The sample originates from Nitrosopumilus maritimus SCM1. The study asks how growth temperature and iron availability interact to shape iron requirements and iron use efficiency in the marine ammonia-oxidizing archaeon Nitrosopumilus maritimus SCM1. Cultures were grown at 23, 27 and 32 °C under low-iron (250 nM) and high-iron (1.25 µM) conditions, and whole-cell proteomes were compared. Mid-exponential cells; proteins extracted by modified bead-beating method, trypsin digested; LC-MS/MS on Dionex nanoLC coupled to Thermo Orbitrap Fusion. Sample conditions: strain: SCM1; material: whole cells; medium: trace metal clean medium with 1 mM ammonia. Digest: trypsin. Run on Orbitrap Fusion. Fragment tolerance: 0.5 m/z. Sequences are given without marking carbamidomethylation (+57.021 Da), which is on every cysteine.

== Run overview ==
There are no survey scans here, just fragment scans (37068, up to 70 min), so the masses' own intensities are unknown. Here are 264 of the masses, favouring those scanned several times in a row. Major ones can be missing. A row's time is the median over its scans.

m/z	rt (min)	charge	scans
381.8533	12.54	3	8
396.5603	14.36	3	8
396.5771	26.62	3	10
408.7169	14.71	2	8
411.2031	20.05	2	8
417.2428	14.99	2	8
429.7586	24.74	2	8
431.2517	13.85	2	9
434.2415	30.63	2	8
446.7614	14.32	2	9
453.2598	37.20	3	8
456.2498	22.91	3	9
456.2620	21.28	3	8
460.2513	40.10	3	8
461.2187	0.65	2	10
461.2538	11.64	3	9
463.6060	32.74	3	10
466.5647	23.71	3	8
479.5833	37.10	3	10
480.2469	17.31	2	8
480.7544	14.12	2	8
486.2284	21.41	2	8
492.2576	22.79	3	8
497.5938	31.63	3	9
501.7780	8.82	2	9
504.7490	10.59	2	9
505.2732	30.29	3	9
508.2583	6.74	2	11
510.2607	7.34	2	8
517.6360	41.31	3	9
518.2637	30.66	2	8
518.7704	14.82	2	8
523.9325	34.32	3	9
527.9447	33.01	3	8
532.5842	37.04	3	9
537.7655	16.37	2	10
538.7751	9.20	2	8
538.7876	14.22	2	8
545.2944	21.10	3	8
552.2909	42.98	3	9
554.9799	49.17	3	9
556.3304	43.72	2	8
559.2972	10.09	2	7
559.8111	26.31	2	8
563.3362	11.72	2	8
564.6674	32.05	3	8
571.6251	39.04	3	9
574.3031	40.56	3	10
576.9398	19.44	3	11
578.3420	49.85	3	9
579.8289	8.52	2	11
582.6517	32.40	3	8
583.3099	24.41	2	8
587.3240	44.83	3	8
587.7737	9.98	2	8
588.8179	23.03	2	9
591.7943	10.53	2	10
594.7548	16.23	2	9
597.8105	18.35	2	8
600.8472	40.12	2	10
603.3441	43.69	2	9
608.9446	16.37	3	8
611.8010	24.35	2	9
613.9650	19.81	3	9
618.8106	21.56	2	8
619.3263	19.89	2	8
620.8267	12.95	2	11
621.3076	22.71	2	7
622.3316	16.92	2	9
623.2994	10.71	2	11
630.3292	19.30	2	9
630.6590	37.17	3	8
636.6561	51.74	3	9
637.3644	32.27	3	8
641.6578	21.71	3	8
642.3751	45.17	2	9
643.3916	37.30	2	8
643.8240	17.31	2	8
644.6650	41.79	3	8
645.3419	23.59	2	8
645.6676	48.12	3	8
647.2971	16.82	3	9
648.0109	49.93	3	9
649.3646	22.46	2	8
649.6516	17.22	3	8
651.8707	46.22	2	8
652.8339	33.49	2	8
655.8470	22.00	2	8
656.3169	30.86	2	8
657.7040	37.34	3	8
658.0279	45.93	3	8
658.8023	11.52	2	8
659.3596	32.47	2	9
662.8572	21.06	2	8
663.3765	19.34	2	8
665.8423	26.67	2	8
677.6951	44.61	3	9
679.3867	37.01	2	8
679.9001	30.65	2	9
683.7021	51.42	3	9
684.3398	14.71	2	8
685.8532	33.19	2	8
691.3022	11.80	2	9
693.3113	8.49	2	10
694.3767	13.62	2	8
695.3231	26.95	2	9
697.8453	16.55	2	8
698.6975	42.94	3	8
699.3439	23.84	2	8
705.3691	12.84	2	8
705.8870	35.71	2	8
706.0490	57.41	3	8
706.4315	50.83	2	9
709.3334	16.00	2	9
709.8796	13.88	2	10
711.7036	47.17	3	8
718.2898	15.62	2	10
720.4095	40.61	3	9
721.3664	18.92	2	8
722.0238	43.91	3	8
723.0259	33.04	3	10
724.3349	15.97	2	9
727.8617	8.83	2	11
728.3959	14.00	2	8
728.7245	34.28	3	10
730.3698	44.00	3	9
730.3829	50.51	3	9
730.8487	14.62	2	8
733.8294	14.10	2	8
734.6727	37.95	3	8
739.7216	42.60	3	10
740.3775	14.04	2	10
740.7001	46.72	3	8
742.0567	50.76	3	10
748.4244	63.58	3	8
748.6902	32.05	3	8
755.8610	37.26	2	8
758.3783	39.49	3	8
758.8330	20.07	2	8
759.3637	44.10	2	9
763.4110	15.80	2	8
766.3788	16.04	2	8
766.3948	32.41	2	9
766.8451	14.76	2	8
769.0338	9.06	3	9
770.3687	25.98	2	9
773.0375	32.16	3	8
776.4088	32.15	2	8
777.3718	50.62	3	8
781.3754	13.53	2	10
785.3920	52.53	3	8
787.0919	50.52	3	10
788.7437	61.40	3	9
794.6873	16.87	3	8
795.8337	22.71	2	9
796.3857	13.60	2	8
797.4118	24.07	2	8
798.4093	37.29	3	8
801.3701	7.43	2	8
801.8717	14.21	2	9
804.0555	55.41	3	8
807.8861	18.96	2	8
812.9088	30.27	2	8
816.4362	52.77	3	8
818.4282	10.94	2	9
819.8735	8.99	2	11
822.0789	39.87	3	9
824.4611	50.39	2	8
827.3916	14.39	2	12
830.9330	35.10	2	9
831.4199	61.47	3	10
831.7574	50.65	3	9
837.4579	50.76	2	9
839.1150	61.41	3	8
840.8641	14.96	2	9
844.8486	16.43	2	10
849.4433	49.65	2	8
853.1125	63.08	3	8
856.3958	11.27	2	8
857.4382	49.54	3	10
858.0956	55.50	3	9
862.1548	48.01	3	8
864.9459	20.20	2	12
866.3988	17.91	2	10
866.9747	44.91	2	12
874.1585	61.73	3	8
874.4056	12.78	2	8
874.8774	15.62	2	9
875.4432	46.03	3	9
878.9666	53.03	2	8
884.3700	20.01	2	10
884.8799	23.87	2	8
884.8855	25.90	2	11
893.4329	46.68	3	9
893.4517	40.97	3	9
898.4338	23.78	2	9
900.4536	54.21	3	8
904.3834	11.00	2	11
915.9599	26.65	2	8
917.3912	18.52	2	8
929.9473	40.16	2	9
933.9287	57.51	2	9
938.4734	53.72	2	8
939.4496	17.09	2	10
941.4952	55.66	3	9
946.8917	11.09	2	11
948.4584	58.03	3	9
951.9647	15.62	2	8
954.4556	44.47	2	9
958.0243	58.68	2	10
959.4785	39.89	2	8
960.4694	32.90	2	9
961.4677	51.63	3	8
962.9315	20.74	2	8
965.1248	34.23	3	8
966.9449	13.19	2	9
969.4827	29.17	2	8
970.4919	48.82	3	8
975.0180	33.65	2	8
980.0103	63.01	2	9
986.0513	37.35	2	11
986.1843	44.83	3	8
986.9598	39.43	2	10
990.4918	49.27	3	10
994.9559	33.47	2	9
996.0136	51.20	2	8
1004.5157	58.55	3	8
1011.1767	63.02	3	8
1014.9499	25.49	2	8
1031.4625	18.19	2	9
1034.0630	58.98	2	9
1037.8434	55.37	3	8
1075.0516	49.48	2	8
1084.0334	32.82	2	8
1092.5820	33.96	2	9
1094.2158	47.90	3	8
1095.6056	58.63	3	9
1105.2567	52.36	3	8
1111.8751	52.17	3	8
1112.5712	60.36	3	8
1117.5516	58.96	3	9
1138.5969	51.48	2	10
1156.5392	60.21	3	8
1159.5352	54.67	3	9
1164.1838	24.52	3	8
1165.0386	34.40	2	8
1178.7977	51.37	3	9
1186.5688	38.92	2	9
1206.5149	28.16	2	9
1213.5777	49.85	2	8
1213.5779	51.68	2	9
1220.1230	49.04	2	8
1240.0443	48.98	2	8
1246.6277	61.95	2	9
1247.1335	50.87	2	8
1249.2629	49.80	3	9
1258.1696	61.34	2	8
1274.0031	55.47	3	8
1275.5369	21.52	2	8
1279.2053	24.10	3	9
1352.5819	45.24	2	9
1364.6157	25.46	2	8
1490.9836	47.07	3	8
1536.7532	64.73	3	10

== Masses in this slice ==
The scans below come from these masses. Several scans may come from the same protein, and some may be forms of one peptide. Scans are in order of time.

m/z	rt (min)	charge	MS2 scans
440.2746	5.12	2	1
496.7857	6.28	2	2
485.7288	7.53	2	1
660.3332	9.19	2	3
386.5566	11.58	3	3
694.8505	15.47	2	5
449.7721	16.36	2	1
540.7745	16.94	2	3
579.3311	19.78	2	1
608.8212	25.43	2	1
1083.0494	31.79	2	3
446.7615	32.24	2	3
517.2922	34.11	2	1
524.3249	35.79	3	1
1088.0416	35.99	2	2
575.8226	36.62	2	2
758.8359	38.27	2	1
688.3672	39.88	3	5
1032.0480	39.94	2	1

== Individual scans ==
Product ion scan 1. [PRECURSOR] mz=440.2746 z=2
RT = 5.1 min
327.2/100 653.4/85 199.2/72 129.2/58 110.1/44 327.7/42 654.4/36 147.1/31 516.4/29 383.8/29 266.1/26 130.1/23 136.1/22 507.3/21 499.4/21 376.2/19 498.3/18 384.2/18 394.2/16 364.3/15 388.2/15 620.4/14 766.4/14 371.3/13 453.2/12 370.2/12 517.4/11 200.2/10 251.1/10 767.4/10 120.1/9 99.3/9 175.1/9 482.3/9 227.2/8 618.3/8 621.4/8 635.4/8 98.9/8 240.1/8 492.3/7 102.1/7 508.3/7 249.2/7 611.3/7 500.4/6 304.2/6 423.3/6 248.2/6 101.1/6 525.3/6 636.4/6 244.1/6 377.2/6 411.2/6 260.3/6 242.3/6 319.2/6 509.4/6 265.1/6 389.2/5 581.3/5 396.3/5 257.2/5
Proposed sequence: IIHQQLK
Probability: 0.99
Could also be: -
Identified fragments: 110.1 is imm H | 129.2 is y1-H2O | 147.1 is y1 | 199.2 is a2 | 227.2 is b2 | 242.3 is y2-H2O | 260.3 is y2 | 327.2 is y5^2 | 364.3 is b3 | 370.2 is y3-H2O | 371.3 is y3-NH3 | 383.8 is y6^2 | 388.2 is y3 | 389.2 is y3 M+1 | 492.3 is b4 | 498.3 is y4-H2O | 499.4 is y4-NH3 | 500.4 is y4-NH3 M+1 | 516.4 is y4 | 517.4 is y4 M+1 | 620.4 is b5 | 635.4 is y5-H2O | 653.4 is y5 | 654.4 is y5 M+1 | 766.4 is y6

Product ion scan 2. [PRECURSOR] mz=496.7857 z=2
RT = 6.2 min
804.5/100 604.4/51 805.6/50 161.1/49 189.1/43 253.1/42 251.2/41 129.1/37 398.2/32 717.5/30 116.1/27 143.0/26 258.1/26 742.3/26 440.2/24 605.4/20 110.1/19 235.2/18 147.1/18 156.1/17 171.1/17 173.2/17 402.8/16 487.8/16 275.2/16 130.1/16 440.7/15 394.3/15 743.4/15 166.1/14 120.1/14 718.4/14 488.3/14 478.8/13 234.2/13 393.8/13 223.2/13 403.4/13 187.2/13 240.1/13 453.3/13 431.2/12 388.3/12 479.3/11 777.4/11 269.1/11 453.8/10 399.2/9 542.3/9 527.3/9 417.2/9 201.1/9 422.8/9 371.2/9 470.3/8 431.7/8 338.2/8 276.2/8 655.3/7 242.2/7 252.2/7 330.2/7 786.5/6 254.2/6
Proposed sequence: STSLSEIKK
Probability: 0.99
Could also be: -
Identified fragments: 129.1 is y1-H2O | 147.1 is y1 | 161.1 is a2 | 171.1 is b2-H2O | 189.1 is b2 | 258.1 is b3-H2O | 275.2 is y2 | 371.2 is b4-H2O | 388.3 is y3 | 402.8 is y7^2 | 453.3 is y8^2 | 487.8 is precursor-H2O^2 | 604.4 is y5 | 717.5 is y6 | 786.5 is y7-H2O | 804.5 is y7 | 805.6 is y7 M+1

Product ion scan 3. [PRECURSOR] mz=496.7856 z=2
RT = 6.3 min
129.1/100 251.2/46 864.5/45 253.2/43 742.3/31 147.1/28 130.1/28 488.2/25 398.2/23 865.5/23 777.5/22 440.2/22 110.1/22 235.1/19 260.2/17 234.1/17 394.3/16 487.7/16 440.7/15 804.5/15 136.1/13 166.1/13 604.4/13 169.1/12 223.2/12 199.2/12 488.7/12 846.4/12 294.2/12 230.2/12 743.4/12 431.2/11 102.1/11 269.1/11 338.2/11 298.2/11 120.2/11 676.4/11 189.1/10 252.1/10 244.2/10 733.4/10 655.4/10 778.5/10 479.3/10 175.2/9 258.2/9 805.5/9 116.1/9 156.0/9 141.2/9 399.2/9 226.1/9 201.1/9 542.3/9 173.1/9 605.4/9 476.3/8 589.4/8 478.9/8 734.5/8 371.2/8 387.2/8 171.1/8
Proposed sequence: KSTSLSEIK
Probability: 0.99
Could also be: -
Identified fragments: 129.1 is y1-H2O | 147.1 is y1 | 199.2 is b2-NH3 | 260.2 is y2 | 371.2 is y3-H2O | 387.2 is b4-NH3 | 476.3 is y4 | 589.4 is y5 | 604.4 is b6 | 676.4 is y6 | 733.4 is b7 | 777.5 is y7 | 778.5 is y7 M+1 | 846.4 is b8 | 864.5 is y8 | 865.5 is y8 M+1

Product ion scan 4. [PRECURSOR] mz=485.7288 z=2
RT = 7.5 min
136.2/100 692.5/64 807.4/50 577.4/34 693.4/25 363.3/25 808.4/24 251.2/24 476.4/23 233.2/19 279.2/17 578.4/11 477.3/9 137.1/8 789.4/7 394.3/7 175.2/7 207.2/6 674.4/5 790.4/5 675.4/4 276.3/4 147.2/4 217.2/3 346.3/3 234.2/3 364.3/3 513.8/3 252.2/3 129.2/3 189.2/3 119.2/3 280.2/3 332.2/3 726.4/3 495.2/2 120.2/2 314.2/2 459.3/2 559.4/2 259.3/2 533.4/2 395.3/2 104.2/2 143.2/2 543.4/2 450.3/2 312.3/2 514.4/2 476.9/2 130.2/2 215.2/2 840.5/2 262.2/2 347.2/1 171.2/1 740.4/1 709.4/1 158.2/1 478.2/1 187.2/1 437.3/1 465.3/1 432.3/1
Proposed sequence: YDDTLSTR
Probability: 0.99
Could also be: -
Identified fragments: 175.2 is y1 | 251.2 is a2 | 259.3 is y2-NH3 | 276.3 is y2 | 279.2 is b2 | 346.3 is y3-NH3 | 363.3 is y3 | 364.3 is y3 M+1 | 394.3 is b3 | 395.3 is b3 M+1 | 459.3 is y4-NH3 | 476.4 is y4 | 495.2 is b4 | 559.4 is y5-H2O | 577.4 is y5 | 578.4 is y5 M+1 | 674.4 is y6-H2O | 692.5 is y6 | 693.4 is y6 M+1 | 789.4 is y7-H2O | 807.4 is y7 | 808.4 is y7 M+1

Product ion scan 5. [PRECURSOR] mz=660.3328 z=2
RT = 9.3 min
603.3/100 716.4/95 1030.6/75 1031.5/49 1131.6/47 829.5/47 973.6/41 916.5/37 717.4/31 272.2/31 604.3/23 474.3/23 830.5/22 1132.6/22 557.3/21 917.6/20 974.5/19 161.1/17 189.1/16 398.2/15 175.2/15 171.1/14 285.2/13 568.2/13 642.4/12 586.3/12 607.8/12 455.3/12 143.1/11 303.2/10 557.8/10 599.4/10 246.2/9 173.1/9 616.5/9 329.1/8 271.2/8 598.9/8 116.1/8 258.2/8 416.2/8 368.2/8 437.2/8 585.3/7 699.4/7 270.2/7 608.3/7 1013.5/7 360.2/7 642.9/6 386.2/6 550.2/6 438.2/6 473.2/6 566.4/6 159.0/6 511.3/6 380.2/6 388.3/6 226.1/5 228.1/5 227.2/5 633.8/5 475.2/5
Proposed sequence: STTGGSLIENNAR
Probability: 0.99
Could also be: -
Identified fragments: 161.1 is a2 | 171.1 is b2-H2O | 175.2 is y1 | 189.1 is b2 | 228.1 is y2-H2O | 246.2 is y2 | 272.2 is b3-H2O | 329.1 is b4-H2O | 360.2 is y3 | 386.2 is b5-H2O | 473.2 is b6-H2O | 474.3 is y4 | 475.2 is y4 M+1 | 557.3 is y11-H2O^2 | 566.4 is y11^2 | 585.3 is y5-H2O | 586.3 is b7-H2O or y5-NH3 | 603.3 is y5 | 604.3 is b7 | 607.8 is y12-H2O^2 | 716.4 is y6 | 829.5 is y7 | 830.5 is y7 M+1 | 916.5 is y8 | 917.6 is y8 M+1 | 973.6 is y9 | 974.5 is y9 M+1 | 1013.5 is y10-NH3 | 1030.6 is y10 | 1031.5 is y10 M+1 | 1131.6 is y11 | 1132.6 is y11 M+1

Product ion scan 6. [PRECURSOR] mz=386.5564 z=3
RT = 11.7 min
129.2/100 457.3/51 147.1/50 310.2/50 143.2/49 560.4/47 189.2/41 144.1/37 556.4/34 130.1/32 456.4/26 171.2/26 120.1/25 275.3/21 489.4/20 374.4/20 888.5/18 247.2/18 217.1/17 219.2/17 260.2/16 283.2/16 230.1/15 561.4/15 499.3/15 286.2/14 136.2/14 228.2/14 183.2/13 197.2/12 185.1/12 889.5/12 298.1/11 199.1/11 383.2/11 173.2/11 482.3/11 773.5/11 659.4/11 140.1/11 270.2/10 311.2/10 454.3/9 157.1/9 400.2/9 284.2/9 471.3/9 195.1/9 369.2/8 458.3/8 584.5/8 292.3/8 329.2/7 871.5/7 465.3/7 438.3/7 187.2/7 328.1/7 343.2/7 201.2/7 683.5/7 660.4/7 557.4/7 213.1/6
Proposed sequence: VGLDNVADVKK
Probability: 0.90
Could also be: AGTNVLVAGDLK 0.05
Identified fragments (first sequence): 129.2 is a2 or y1-H2O | 147.1 is y1 | 157.1 is b2 | 270.2 is b3 | 275.3 is y2 | 374.4 is y3 | 489.4 is y4 | 499.3 is b5 | 560.4 is y5 | 561.4 is y5 M+1 | 659.4 is y6 | 773.5 is y7 | 871.5 is y8-NH3 | 888.5 is y8 | 889.5 is y8 M+1

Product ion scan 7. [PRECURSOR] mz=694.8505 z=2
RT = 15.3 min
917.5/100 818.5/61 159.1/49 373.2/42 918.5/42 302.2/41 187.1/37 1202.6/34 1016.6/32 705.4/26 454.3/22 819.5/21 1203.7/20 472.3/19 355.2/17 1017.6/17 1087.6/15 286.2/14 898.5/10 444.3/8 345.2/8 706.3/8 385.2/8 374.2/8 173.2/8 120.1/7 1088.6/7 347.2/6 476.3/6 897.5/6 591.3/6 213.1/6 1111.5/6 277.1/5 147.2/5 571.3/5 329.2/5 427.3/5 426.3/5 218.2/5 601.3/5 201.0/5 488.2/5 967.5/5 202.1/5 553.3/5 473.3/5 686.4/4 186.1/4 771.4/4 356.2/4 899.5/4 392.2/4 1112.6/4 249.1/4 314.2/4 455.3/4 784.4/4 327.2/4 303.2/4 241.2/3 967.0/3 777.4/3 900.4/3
Proposed sequence: SVDAVVINDEEAK
Probability: 0.99
Could also be: -
Identified fragments: 147.2 is y1 | 159.1 is a2 | 187.1 is b2 | 218.2 is y2 | 302.2 is b3 | 329.2 is y3-H2O | 345.2 is a4 | 347.2 is y3 | 355.2 is b4-H2O | 373.2 is b4 | 374.2 is b4 M+1 | 444.3 is a5 | 454.3 is b5-H2O | 472.3 is b5 | 473.3 is b5 M+1 | 476.3 is y4 | 553.3 is b6-H2O | 571.3 is b6 | 591.3 is y5 | 705.4 is y6 | 706.3 is y6 M+1 | 818.5 is y7 | 819.5 is y7 M+1 | 917.5 is y8 | 918.5 is y8 M+1 | 1016.6 is y9 | 1017.6 is y9 M+1 | 1087.6 is y10 | 1088.6 is y10 M+1 | 1202.6 is y11 | 1203.7 is y11 M+1

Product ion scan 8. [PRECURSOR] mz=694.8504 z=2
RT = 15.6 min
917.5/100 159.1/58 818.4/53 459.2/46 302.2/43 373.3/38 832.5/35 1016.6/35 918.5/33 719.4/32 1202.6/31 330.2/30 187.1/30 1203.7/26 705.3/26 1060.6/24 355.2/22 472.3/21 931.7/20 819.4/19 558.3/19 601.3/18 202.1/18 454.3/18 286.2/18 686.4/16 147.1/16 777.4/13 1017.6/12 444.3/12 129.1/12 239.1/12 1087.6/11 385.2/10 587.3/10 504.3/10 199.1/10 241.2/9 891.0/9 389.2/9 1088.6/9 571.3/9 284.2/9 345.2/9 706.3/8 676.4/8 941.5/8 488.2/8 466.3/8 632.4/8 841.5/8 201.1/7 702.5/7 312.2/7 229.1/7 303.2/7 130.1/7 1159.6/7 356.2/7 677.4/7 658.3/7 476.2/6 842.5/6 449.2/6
The same precursor as scan 7 and at about the same time. Shared peaks include scan 7's y1, y4, y6, y7, y8, y9, y10 and y11.
Proposed sequence: SVDAVVINDEEAK
Probability: 0.99
Could also be: -
Identified fragments: 129.1 is y1-H2O | 147.1 is y1 | 159.1 is a2 | 187.1 is b2 | 201.1 is y2-NH3 | 284.2 is b3-H2O | 302.2 is b3 | 330.2 is y3-NH3 | 345.2 is a4 | 355.2 is b4-H2O | 373.3 is b4 | 444.3 is a5 | 454.3 is b5-H2O | 459.2 is y8^2 or y4-NH3 | 472.3 is b5 | 476.2 is y4 | 571.3 is b6 | 705.3 is y6 | 706.3 is y6 M+1 | 818.4 is y7 | 819.4 is y7 M+1 | 917.5 is y8 | 918.5 is y8 M+1 | 1016.6 is y9 | 1017.6 is y9 M+1 | 1087.6 is y10 | 1088.6 is y10 M+1 | 1202.6 is y11 | 1203.7 is y11 M+1

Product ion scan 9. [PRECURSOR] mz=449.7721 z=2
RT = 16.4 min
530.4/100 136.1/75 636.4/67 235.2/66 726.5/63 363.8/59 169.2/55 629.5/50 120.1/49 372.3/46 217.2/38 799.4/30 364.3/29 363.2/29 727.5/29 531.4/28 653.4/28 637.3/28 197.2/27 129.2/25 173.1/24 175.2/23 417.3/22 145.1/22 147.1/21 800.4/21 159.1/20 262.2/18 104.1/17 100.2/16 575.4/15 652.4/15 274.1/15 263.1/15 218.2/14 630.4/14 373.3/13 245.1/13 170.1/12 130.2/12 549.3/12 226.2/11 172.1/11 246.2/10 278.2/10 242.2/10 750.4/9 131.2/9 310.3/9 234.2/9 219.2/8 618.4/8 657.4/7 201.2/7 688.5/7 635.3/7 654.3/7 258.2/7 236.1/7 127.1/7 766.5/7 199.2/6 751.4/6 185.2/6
Proposed sequence: ATPVLLER
Probability: 0.99
Could also be: -
Identified fragments: 145.1 is a2 | 173.1 is b2 | 175.2 is y1 | 242.2 is a3 | 363.8 is y6^2 | 417.3 is y3 | 530.4 is y4 | 531.4 is y4 M+1 | 629.5 is y5 | 630.4 is y5 M+1 | 726.5 is y6 | 727.5 is y6 M+1

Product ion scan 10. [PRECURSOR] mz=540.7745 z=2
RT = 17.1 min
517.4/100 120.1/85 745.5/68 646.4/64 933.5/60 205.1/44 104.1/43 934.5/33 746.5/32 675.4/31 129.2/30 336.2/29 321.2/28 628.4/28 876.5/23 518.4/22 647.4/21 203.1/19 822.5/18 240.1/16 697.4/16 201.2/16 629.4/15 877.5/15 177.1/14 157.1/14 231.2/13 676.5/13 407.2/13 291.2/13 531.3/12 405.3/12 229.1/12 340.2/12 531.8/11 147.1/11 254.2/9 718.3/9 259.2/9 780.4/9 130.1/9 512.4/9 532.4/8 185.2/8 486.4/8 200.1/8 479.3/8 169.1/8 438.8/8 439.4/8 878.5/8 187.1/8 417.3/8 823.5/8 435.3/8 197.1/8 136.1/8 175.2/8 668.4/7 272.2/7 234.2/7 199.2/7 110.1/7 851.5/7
Proposed sequence: FGMVEPVSSK
Probability: 0.99
Could also be: -
Identified fragments: 104.1 is imm M | 129.2 is y1-H2O | 147.1 is y1 | 177.1 is a2 | 187.1 is b2-H2O | 205.1 is b2 | 234.2 is y2 | 259.2 is y5^2 | 321.2 is y3 | 336.2 is b3 | 407.2 is a4 | 417.3 is b4-H2O | 435.3 is b4 | 438.8 is y8^2 | 517.4 is y5 | 518.4 is y5 M+1 | 531.8 is precursor-H2O^2 | 628.4 is y6-H2O | 629.4 is y6-H2O M+1 | 646.4 is y6 | 647.4 is y6 M+1 | 745.5 is y7 | 746.5 is y7 M+1 | 876.5 is y8 | 877.5 is y8 M+1 | 933.5 is y9

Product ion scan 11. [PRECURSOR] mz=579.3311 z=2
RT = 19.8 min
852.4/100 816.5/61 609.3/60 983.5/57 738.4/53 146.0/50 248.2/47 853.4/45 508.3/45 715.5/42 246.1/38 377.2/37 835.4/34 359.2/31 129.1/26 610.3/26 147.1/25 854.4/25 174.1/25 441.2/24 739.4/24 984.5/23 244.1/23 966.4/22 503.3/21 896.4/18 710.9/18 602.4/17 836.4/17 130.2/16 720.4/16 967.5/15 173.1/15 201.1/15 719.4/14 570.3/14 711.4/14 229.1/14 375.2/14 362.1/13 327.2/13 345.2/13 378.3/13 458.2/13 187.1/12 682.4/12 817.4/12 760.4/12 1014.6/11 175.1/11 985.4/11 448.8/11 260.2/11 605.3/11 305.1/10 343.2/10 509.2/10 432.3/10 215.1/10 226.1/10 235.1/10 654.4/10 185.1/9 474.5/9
Proposed sequence: AGTNVLVAGDLK
Probability: 0.90
Could also be: -
Identified fragments: 129.1 is b2 | 260.2 is y2 | 327.2 is b4-NH3 | 375.2 is y3 | 432.3 is y4 | 503.3 is y5 | 570.3 is precursor-H2O^2 | 602.4 is y6 | 715.5 is y7

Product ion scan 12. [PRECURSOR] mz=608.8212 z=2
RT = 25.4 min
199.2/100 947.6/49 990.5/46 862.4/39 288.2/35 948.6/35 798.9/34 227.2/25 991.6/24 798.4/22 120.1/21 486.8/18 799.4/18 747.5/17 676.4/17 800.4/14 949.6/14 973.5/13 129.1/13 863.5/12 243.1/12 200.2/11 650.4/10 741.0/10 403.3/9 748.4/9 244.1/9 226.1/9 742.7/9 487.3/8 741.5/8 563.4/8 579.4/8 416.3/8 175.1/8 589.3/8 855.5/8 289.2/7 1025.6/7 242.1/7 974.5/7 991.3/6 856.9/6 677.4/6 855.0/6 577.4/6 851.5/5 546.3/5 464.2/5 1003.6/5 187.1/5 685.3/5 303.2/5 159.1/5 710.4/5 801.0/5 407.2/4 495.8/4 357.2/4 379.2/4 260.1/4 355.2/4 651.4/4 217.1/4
Proposed sequence: IIQDASWDLR
Probability: 0.99
Could also be: -
Identified fragments: 159.1 is imm W | 175.1 is y1 | 199.2 is a2 | 227.2 is b2 | 288.2 is y2 | 355.2 is b3 | 403.3 is y3 | 486.8 is y8-H2O^2 | 495.8 is y8^2 | 589.3 is y4 | 676.4 is y5 | 677.4 is y5 M+1 | 747.5 is y6 | 748.4 is y6 M+1 | 862.4 is y7 | 863.5 is y7 M+1 | 973.5 is y8-NH3 | 974.5 is y8-NH3 M+1 | 990.5 is y8 | 1025.6 is b9-NH3

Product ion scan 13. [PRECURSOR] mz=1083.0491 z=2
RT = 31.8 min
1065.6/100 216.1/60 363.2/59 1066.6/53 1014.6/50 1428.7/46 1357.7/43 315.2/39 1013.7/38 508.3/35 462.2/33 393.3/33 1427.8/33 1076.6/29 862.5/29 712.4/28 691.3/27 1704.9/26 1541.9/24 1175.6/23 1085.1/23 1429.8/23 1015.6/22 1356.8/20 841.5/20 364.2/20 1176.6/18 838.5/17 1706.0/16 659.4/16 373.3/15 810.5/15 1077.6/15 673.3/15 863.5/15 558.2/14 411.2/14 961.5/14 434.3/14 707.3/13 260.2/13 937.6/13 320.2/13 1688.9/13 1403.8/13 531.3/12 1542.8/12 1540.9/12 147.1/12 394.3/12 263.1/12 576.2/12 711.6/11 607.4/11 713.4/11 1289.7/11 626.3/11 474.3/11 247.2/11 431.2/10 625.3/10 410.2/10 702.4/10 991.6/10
Proposed sequence: SQFVYLANNDPEQNTALIK
Probability: 0.99
Could also be: -
Identified fragments: 147.1 is y1 | 216.1 is b2 | 260.2 is y2 | 363.2 is b3 | 364.2 is b3 M+1 | 373.3 is y3 | 434.3 is a4 | 462.2 is b4 | 607.4 is b5-H2O | 625.3 is b5 | 659.4 is y6 | 1013.7 is y9 | 1356.8 is y12 | 1427.8 is y13 | 1540.9 is y14 | 1704.9 is b15-NH3 | 1706.0 is b15-NH3 M+1

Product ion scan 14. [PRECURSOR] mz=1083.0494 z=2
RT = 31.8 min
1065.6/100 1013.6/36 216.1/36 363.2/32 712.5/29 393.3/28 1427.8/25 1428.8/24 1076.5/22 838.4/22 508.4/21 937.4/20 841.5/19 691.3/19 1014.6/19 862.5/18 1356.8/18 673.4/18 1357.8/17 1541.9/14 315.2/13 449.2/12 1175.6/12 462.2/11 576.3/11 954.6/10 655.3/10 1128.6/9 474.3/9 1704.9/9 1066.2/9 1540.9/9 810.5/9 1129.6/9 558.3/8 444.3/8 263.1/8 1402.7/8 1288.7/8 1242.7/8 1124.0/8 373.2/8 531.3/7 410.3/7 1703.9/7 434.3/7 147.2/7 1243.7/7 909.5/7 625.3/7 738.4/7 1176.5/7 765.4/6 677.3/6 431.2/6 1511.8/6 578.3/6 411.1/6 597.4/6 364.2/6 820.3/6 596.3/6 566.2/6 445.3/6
Same precursor as scan 13 and at about the same time. Shared peaks include scan 13's b4, b5, y1, y3, y9, y12, y13 and y14.
Proposed sequence: SQFVYLANNDPEQNTALIK
Probability: 0.98
Could also be: -
Identified fragments: 147.2 is y1 | 216.1 is b2 | 363.2 is b3 | 364.2 is b3 M+1 | 373.2 is y3 | 434.3 is a4 | 444.3 is b4-H2O or y4 | 462.2 is b4 | 597.4 is a5 | 625.3 is b5 | 738.4 is b6 | 1013.6 is y9 | 1014.6 is y9 M+1 | 1128.6 is y10 | 1242.7 is y11 | 1243.7 is y11 M+1 | 1356.8 is y12 | 1357.8 is y12 M+1 | 1427.8 is y13 | 1428.8 is y13 M+1 | 1540.9 is y14

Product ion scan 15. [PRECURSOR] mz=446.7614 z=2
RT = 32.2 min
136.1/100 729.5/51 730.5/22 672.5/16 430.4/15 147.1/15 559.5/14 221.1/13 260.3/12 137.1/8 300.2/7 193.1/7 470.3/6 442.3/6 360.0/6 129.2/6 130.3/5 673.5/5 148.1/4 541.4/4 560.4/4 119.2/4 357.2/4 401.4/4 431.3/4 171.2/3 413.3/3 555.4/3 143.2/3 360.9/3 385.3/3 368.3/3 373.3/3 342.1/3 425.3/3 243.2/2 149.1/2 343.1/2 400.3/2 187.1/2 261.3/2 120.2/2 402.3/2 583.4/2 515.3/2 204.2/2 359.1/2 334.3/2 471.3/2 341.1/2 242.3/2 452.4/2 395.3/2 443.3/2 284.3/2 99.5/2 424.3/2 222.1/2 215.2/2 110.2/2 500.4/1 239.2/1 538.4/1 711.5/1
Proposed sequence: YGLEGLLK
Probability: 0.99
Could also be: -
Identified fragments: 129.2 is y1-H2O | 147.1 is y1 | 193.1 is a2 | 221.1 is b2 | 243.2 is y2-NH3 | 260.3 is y2 | 373.3 is y3 | 413.3 is y4-NH3 | 430.4 is y4 | 431.3 is y4 M+1 | 541.4 is y5-H2O | 559.5 is y5 | 560.4 is y5 M+1 | 672.5 is y6 | 673.5 is y6 M+1 | 729.5 is y7 | 730.5 is y7 M+1

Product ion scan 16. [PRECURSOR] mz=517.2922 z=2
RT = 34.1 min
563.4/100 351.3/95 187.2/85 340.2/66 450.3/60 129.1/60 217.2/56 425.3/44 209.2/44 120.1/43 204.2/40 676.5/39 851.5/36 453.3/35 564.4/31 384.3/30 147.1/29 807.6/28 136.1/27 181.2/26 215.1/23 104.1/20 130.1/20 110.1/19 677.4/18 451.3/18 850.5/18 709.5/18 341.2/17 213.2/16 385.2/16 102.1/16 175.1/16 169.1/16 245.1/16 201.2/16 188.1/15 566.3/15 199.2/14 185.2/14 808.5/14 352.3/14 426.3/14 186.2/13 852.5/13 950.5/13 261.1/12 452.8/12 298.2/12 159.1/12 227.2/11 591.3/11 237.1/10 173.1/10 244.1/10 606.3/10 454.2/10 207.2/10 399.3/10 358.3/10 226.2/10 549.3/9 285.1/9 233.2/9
Proposed sequence: EPMIIVFGK
Probability: 0.99
Could also be: -
Identified fragments: 102.1 is a1 | 104.1 is imm M | 120.1 is imm F | 129.1 is y1-H2O | 147.1 is y1 | 187.2 is y2-NH3 | 199.2 is a2 | 204.2 is y2 | 209.2 is b2-H2O | 227.2 is b2 | 340.2 is b3-H2O | 351.3 is y3 | 352.3 is y3 M+1 | 358.3 is b3 | 450.3 is y4 | 451.3 is y4 M+1 | 452.8 is y8^2 | 563.4 is y5 | 564.4 is y5 M+1 | 566.3 is b5-H2O | 676.5 is y6 | 677.4 is y6 M+1 | 807.6 is y7 | 808.5 is y7 M+1

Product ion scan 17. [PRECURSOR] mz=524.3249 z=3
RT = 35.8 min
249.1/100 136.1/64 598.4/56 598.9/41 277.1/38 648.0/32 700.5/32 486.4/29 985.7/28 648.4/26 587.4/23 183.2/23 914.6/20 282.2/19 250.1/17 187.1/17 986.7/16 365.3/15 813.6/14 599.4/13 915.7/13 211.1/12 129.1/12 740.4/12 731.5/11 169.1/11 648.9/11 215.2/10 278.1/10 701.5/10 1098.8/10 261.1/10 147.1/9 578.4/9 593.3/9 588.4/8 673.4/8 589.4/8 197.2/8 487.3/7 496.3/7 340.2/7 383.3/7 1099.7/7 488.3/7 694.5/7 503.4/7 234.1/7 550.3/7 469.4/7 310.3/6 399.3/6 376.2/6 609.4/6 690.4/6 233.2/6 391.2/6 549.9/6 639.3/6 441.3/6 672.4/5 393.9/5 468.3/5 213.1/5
Proposed sequence: YIVPLATIITPNKK
Probability: 0.99
Could also be: -
Identified fragments: 136.1 is imm Y | 147.1 is y1 | 249.1 is a2 | 277.1 is b2 | 376.2 is b3 | 468.3 is y4-H2O | 469.4 is y4-NH3 | 486.4 is y4 | 487.3 is y4 M+1 | 549.9 is y10^2 | 587.4 is y5 | 588.4 is y5 M+1 | 598.4 is y11^2 | 648.0 is y12^2 | 700.5 is y6 | 701.5 is y6 M+1 | 813.6 is y7 | 914.6 is y8 | 915.7 is y8 M+1 | 985.7 is y9 | 986.7 is y9 M+1 | 1098.8 is y10 | 1099.7 is y10 M+1

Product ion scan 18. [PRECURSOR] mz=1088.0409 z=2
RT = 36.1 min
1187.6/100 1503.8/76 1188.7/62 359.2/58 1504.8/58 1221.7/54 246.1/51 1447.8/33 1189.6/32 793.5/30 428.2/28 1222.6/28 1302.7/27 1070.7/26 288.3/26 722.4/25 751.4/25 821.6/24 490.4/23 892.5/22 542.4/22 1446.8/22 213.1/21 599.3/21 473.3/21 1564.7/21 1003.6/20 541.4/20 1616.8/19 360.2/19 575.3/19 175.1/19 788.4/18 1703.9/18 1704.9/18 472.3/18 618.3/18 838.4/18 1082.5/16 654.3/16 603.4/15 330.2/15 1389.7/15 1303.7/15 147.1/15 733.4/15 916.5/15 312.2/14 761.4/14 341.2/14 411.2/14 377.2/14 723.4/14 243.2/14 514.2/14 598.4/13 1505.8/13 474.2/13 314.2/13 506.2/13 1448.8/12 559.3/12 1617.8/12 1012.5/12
Proposed sequence: MNILSIGGSDPSSGAGIQSDIR
Probability: 0.99
Could also be: -
Identified fragments: 175.1 is y1 | 246.1 is b2 | 288.3 is y2 | 341.2 is b3-H2O | 359.2 is b3 | 360.2 is b3 M+1 | 472.3 is b4 or y4-H2O | 473.3 is y4-NH3 | 490.4 is y4 | 541.4 is b5-H2O | 542.4 is b5-NH3 | 559.3 is b5 | 618.3 is y5 | 654.3 is b6-H2O | 788.4 is y7 | 916.5 is y9 | 1003.6 is y10 | 1187.6 is y12 | 1188.7 is y12 M+1 | 1302.7 is y13 | 1303.7 is y13 M+1 | 1389.7 is y14 | 1446.8 is y15 | 1503.8 is y16 | 1504.8 is y16 M+1 | 1616.8 is y17 | 1617.8 is y17 M+1 | 1703.9 is y18 | 1704.9 is y18 M+1

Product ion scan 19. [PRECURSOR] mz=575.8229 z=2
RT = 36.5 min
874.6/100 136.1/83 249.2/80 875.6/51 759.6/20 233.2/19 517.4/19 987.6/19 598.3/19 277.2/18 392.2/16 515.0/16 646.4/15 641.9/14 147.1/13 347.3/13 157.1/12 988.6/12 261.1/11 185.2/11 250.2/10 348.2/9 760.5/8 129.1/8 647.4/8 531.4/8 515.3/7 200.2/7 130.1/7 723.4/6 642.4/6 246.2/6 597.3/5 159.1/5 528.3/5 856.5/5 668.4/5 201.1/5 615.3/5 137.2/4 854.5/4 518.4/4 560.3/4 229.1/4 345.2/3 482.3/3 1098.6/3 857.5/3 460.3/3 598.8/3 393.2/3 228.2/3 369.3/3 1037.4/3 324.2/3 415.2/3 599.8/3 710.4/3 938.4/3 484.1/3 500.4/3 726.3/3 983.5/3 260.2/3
Proposed sequence: YLDLEGLSIK
Probability: 0.99
Could also be: -
Identified fragments: 129.1 is y1-H2O | 147.1 is y1 | 249.2 is a2 | 260.2 is y2 | 277.2 is b2 | 347.3 is y3 | 392.2 is b3 | 393.2 is b3 M+1 | 460.3 is y4 | 500.4 is y5-NH3 | 517.4 is y5 | 518.4 is y5 M+1 | 646.4 is y6 | 647.4 is y6 M+1 | 759.6 is y7 | 760.5 is y7 M+1 | 856.5 is y8-H2O | 874.6 is y8 | 875.6 is y8 M+1 | 987.6 is y9 | 988.6 is y9 M+1

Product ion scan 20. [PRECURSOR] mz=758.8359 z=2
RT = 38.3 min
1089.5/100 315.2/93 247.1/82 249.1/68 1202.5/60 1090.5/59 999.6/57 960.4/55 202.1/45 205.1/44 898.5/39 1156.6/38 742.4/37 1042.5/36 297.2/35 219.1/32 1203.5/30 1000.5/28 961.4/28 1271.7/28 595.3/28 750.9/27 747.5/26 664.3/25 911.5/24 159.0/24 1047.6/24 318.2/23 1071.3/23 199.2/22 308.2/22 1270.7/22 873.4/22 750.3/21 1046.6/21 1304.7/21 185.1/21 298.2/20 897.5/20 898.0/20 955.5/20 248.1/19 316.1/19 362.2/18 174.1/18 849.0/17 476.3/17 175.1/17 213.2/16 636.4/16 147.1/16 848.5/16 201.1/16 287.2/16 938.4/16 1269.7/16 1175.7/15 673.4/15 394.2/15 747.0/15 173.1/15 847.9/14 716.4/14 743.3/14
Proposed sequence: NSLIESMFCCQK
Probability: 0.99
Could also be: -
Identified fragments: 147.1 is y1 | 174.1 is a2 | 185.1 is b2-NH3 | 202.1 is b2 | 287.2 is a3 | 297.2 is b3-H2O | 315.2 is b3 | 595.3 is y4 | 742.4 is y5 | 743.3 is y5 M+1 | 747.5 is a7 | 873.4 is y6 | 960.4 is y7 | 961.4 is y7 M+1 | 1089.5 is y8 | 1090.5 is y8 M+1 | 1202.5 is y9 | 1203.5 is y9 M+1

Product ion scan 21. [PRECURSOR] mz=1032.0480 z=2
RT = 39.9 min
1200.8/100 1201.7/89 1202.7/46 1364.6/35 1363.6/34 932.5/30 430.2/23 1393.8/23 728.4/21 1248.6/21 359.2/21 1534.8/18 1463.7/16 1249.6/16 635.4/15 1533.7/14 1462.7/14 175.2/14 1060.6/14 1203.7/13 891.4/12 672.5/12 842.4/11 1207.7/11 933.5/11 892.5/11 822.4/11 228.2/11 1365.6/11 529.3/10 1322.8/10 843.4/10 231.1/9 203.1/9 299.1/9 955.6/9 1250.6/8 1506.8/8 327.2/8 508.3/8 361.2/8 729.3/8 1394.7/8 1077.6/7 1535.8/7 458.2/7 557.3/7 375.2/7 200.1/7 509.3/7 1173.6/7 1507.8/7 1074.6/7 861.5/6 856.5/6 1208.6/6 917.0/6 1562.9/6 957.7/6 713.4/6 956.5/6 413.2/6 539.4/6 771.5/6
Proposed sequence: TELNVLADFKPTVPEAYR
Probability: 0.90
Could also be: -
Identified fragments: 175.2 is y1 | 203.1 is a2 | 231.1 is b2 | 430.2 is a4 | 458.2 is b4 | 529.3 is a5 | 539.4 is b5-H2O | 557.3 is b5 | 635.4 is y5 | 713.4 is a7 | 856.5 is b8 | 917.0 is y16^2 | 932.5 is y8 | 933.5 is y8 M+1 | 1060.6 is y9 | 1207.7 is y10 | 1208.6 is y10 M+1 | 1322.8 is y11 | 1393.8 is y12 | 1394.7 is y12 M+1 | 1506.8 is y13

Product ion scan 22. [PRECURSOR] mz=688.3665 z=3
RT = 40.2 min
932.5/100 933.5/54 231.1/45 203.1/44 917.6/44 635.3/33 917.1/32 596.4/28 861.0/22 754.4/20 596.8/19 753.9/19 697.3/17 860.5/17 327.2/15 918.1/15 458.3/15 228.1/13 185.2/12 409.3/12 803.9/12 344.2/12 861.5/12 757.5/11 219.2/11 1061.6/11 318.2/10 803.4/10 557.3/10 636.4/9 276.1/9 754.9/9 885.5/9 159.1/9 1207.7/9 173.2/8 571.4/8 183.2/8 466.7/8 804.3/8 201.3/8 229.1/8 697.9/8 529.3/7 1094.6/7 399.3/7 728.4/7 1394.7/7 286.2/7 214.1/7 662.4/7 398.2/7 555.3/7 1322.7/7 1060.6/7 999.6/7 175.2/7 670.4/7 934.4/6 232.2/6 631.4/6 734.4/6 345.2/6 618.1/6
The same neutral mass as scan 21, in a different charge state and at about the same time. Shared peaks include that scan's b5, y1, y5, y8, y9, y10, y11 and y16^2.
Proposed sequence: TELNVLADFKPTVPEAYR
Probability: 0.99
Could also be: -
Identified fragments: 175.2 is y1 | 203.1 is a2 | 231.1 is b2 | 318.2 is y5^2 | 344.2 is b3 | 409.3 is y3 | 458.3 is b4 | 466.7 is y8^2 | 557.3 is b5 | 635.3 is y5 | 636.4 is y5 M+1 | 670.4 is b6 | 697.3 is y12^2 | 734.4 is y6 | 753.9 is y13^2 | 803.4 is y14^2 | 860.5 is y15^2 | 917.1 is y16^2 | 932.5 is y8 | 933.5 is y8 M+1 | 1060.6 is y9 | 1207.7 is y10 | 1322.7 is y11

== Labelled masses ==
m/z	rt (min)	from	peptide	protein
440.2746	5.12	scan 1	IIHQQLK	Bifunctional thiamine biosynthesis protein ThiDN (A9A225)
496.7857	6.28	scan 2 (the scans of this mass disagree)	STSLSEIKK	PfkB domain protein (A9A2W4)
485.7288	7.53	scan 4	YDDTLSTR	PfkB domain protein (A9A2W4)
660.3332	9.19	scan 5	STTGGSLIENNAR	Bifunctional thiamine biosynthesis protein ThiDN (A9A225)
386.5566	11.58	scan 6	VGLDNVADVKK	Nmar_1309
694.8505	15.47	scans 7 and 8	SVDAVVINDEEAK	PfkB domain protein (A9A2W4)
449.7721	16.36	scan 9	ATPVLLER	Uncharacterized protein (A9A176)
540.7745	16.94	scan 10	FGMVEPVSSK	Bifunctional thiamine biosynthesis protein ThiDN (A9A225)
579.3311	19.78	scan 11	AGTNVLVAGDLK	Bifunctional thiamine biosynthesis protein ThiDN (A9A225)
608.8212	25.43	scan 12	IIQDASWDLR	Uncharacterized protein (A9A176)
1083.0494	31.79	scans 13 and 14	SQFVYLANNDPEQNTALIK	PfkB domain protein (A9A2W4)
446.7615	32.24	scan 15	YGLEGLLK	PfkB domain protein (A9A2W4)
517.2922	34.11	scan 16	EPMIIVFGK	Bifunctional thiamine biosynthesis protein ThiDN (A9A225)
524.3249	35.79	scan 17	YIVPLATIITPNKK	Bifunctional thiamine biosynthesis protein ThiDN (A9A225)
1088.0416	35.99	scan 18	MNILSIGGSDPSSGAGIQSDIR	Bifunctional thiamine biosynthesis protein ThiDN (A9A225)
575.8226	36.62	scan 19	YLDLEGLSIK	PfkB domain protein (A9A2W4)
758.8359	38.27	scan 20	NSLIESMFCCQK	Uncharacterized protein (A9A176)
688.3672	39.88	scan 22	TELNVLADFKPTVPEAYR	PfkB domain protein (A9A2W4)
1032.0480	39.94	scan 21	TELNVLADFKPTVPEAYR	PfkB domain protein (A9A2W4)

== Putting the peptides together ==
- Scans 1, 5, 10, 11, 16, 17 and 18: 7 peptides of Bifunctional thiamine biosynthesis protein ThiDN (Nmar_0542, A9A225). These scans cover residues 1-22, 46-55, 86-92, 106-118, 124-137, 309-320 and 410-418 of its 432 residues.
- Scans 2, 3, 4, 7, 8, 13, 14, 15, 19, 21 and 22: 8 peptides of PfkB domain protein (Nmar_1745, A9A2W4). These scans cover residues 62-71, 82-89, 94-111, 113-131, 161-173, 246-255 and 271-278 of its 297 residues.
- Scans 9, 12 and 20: 3 peptides of Uncharacterized protein (Nmar_0466, A9A176). These scans cover residues 79-88, 108-119 and 187-194 of its 293 residues.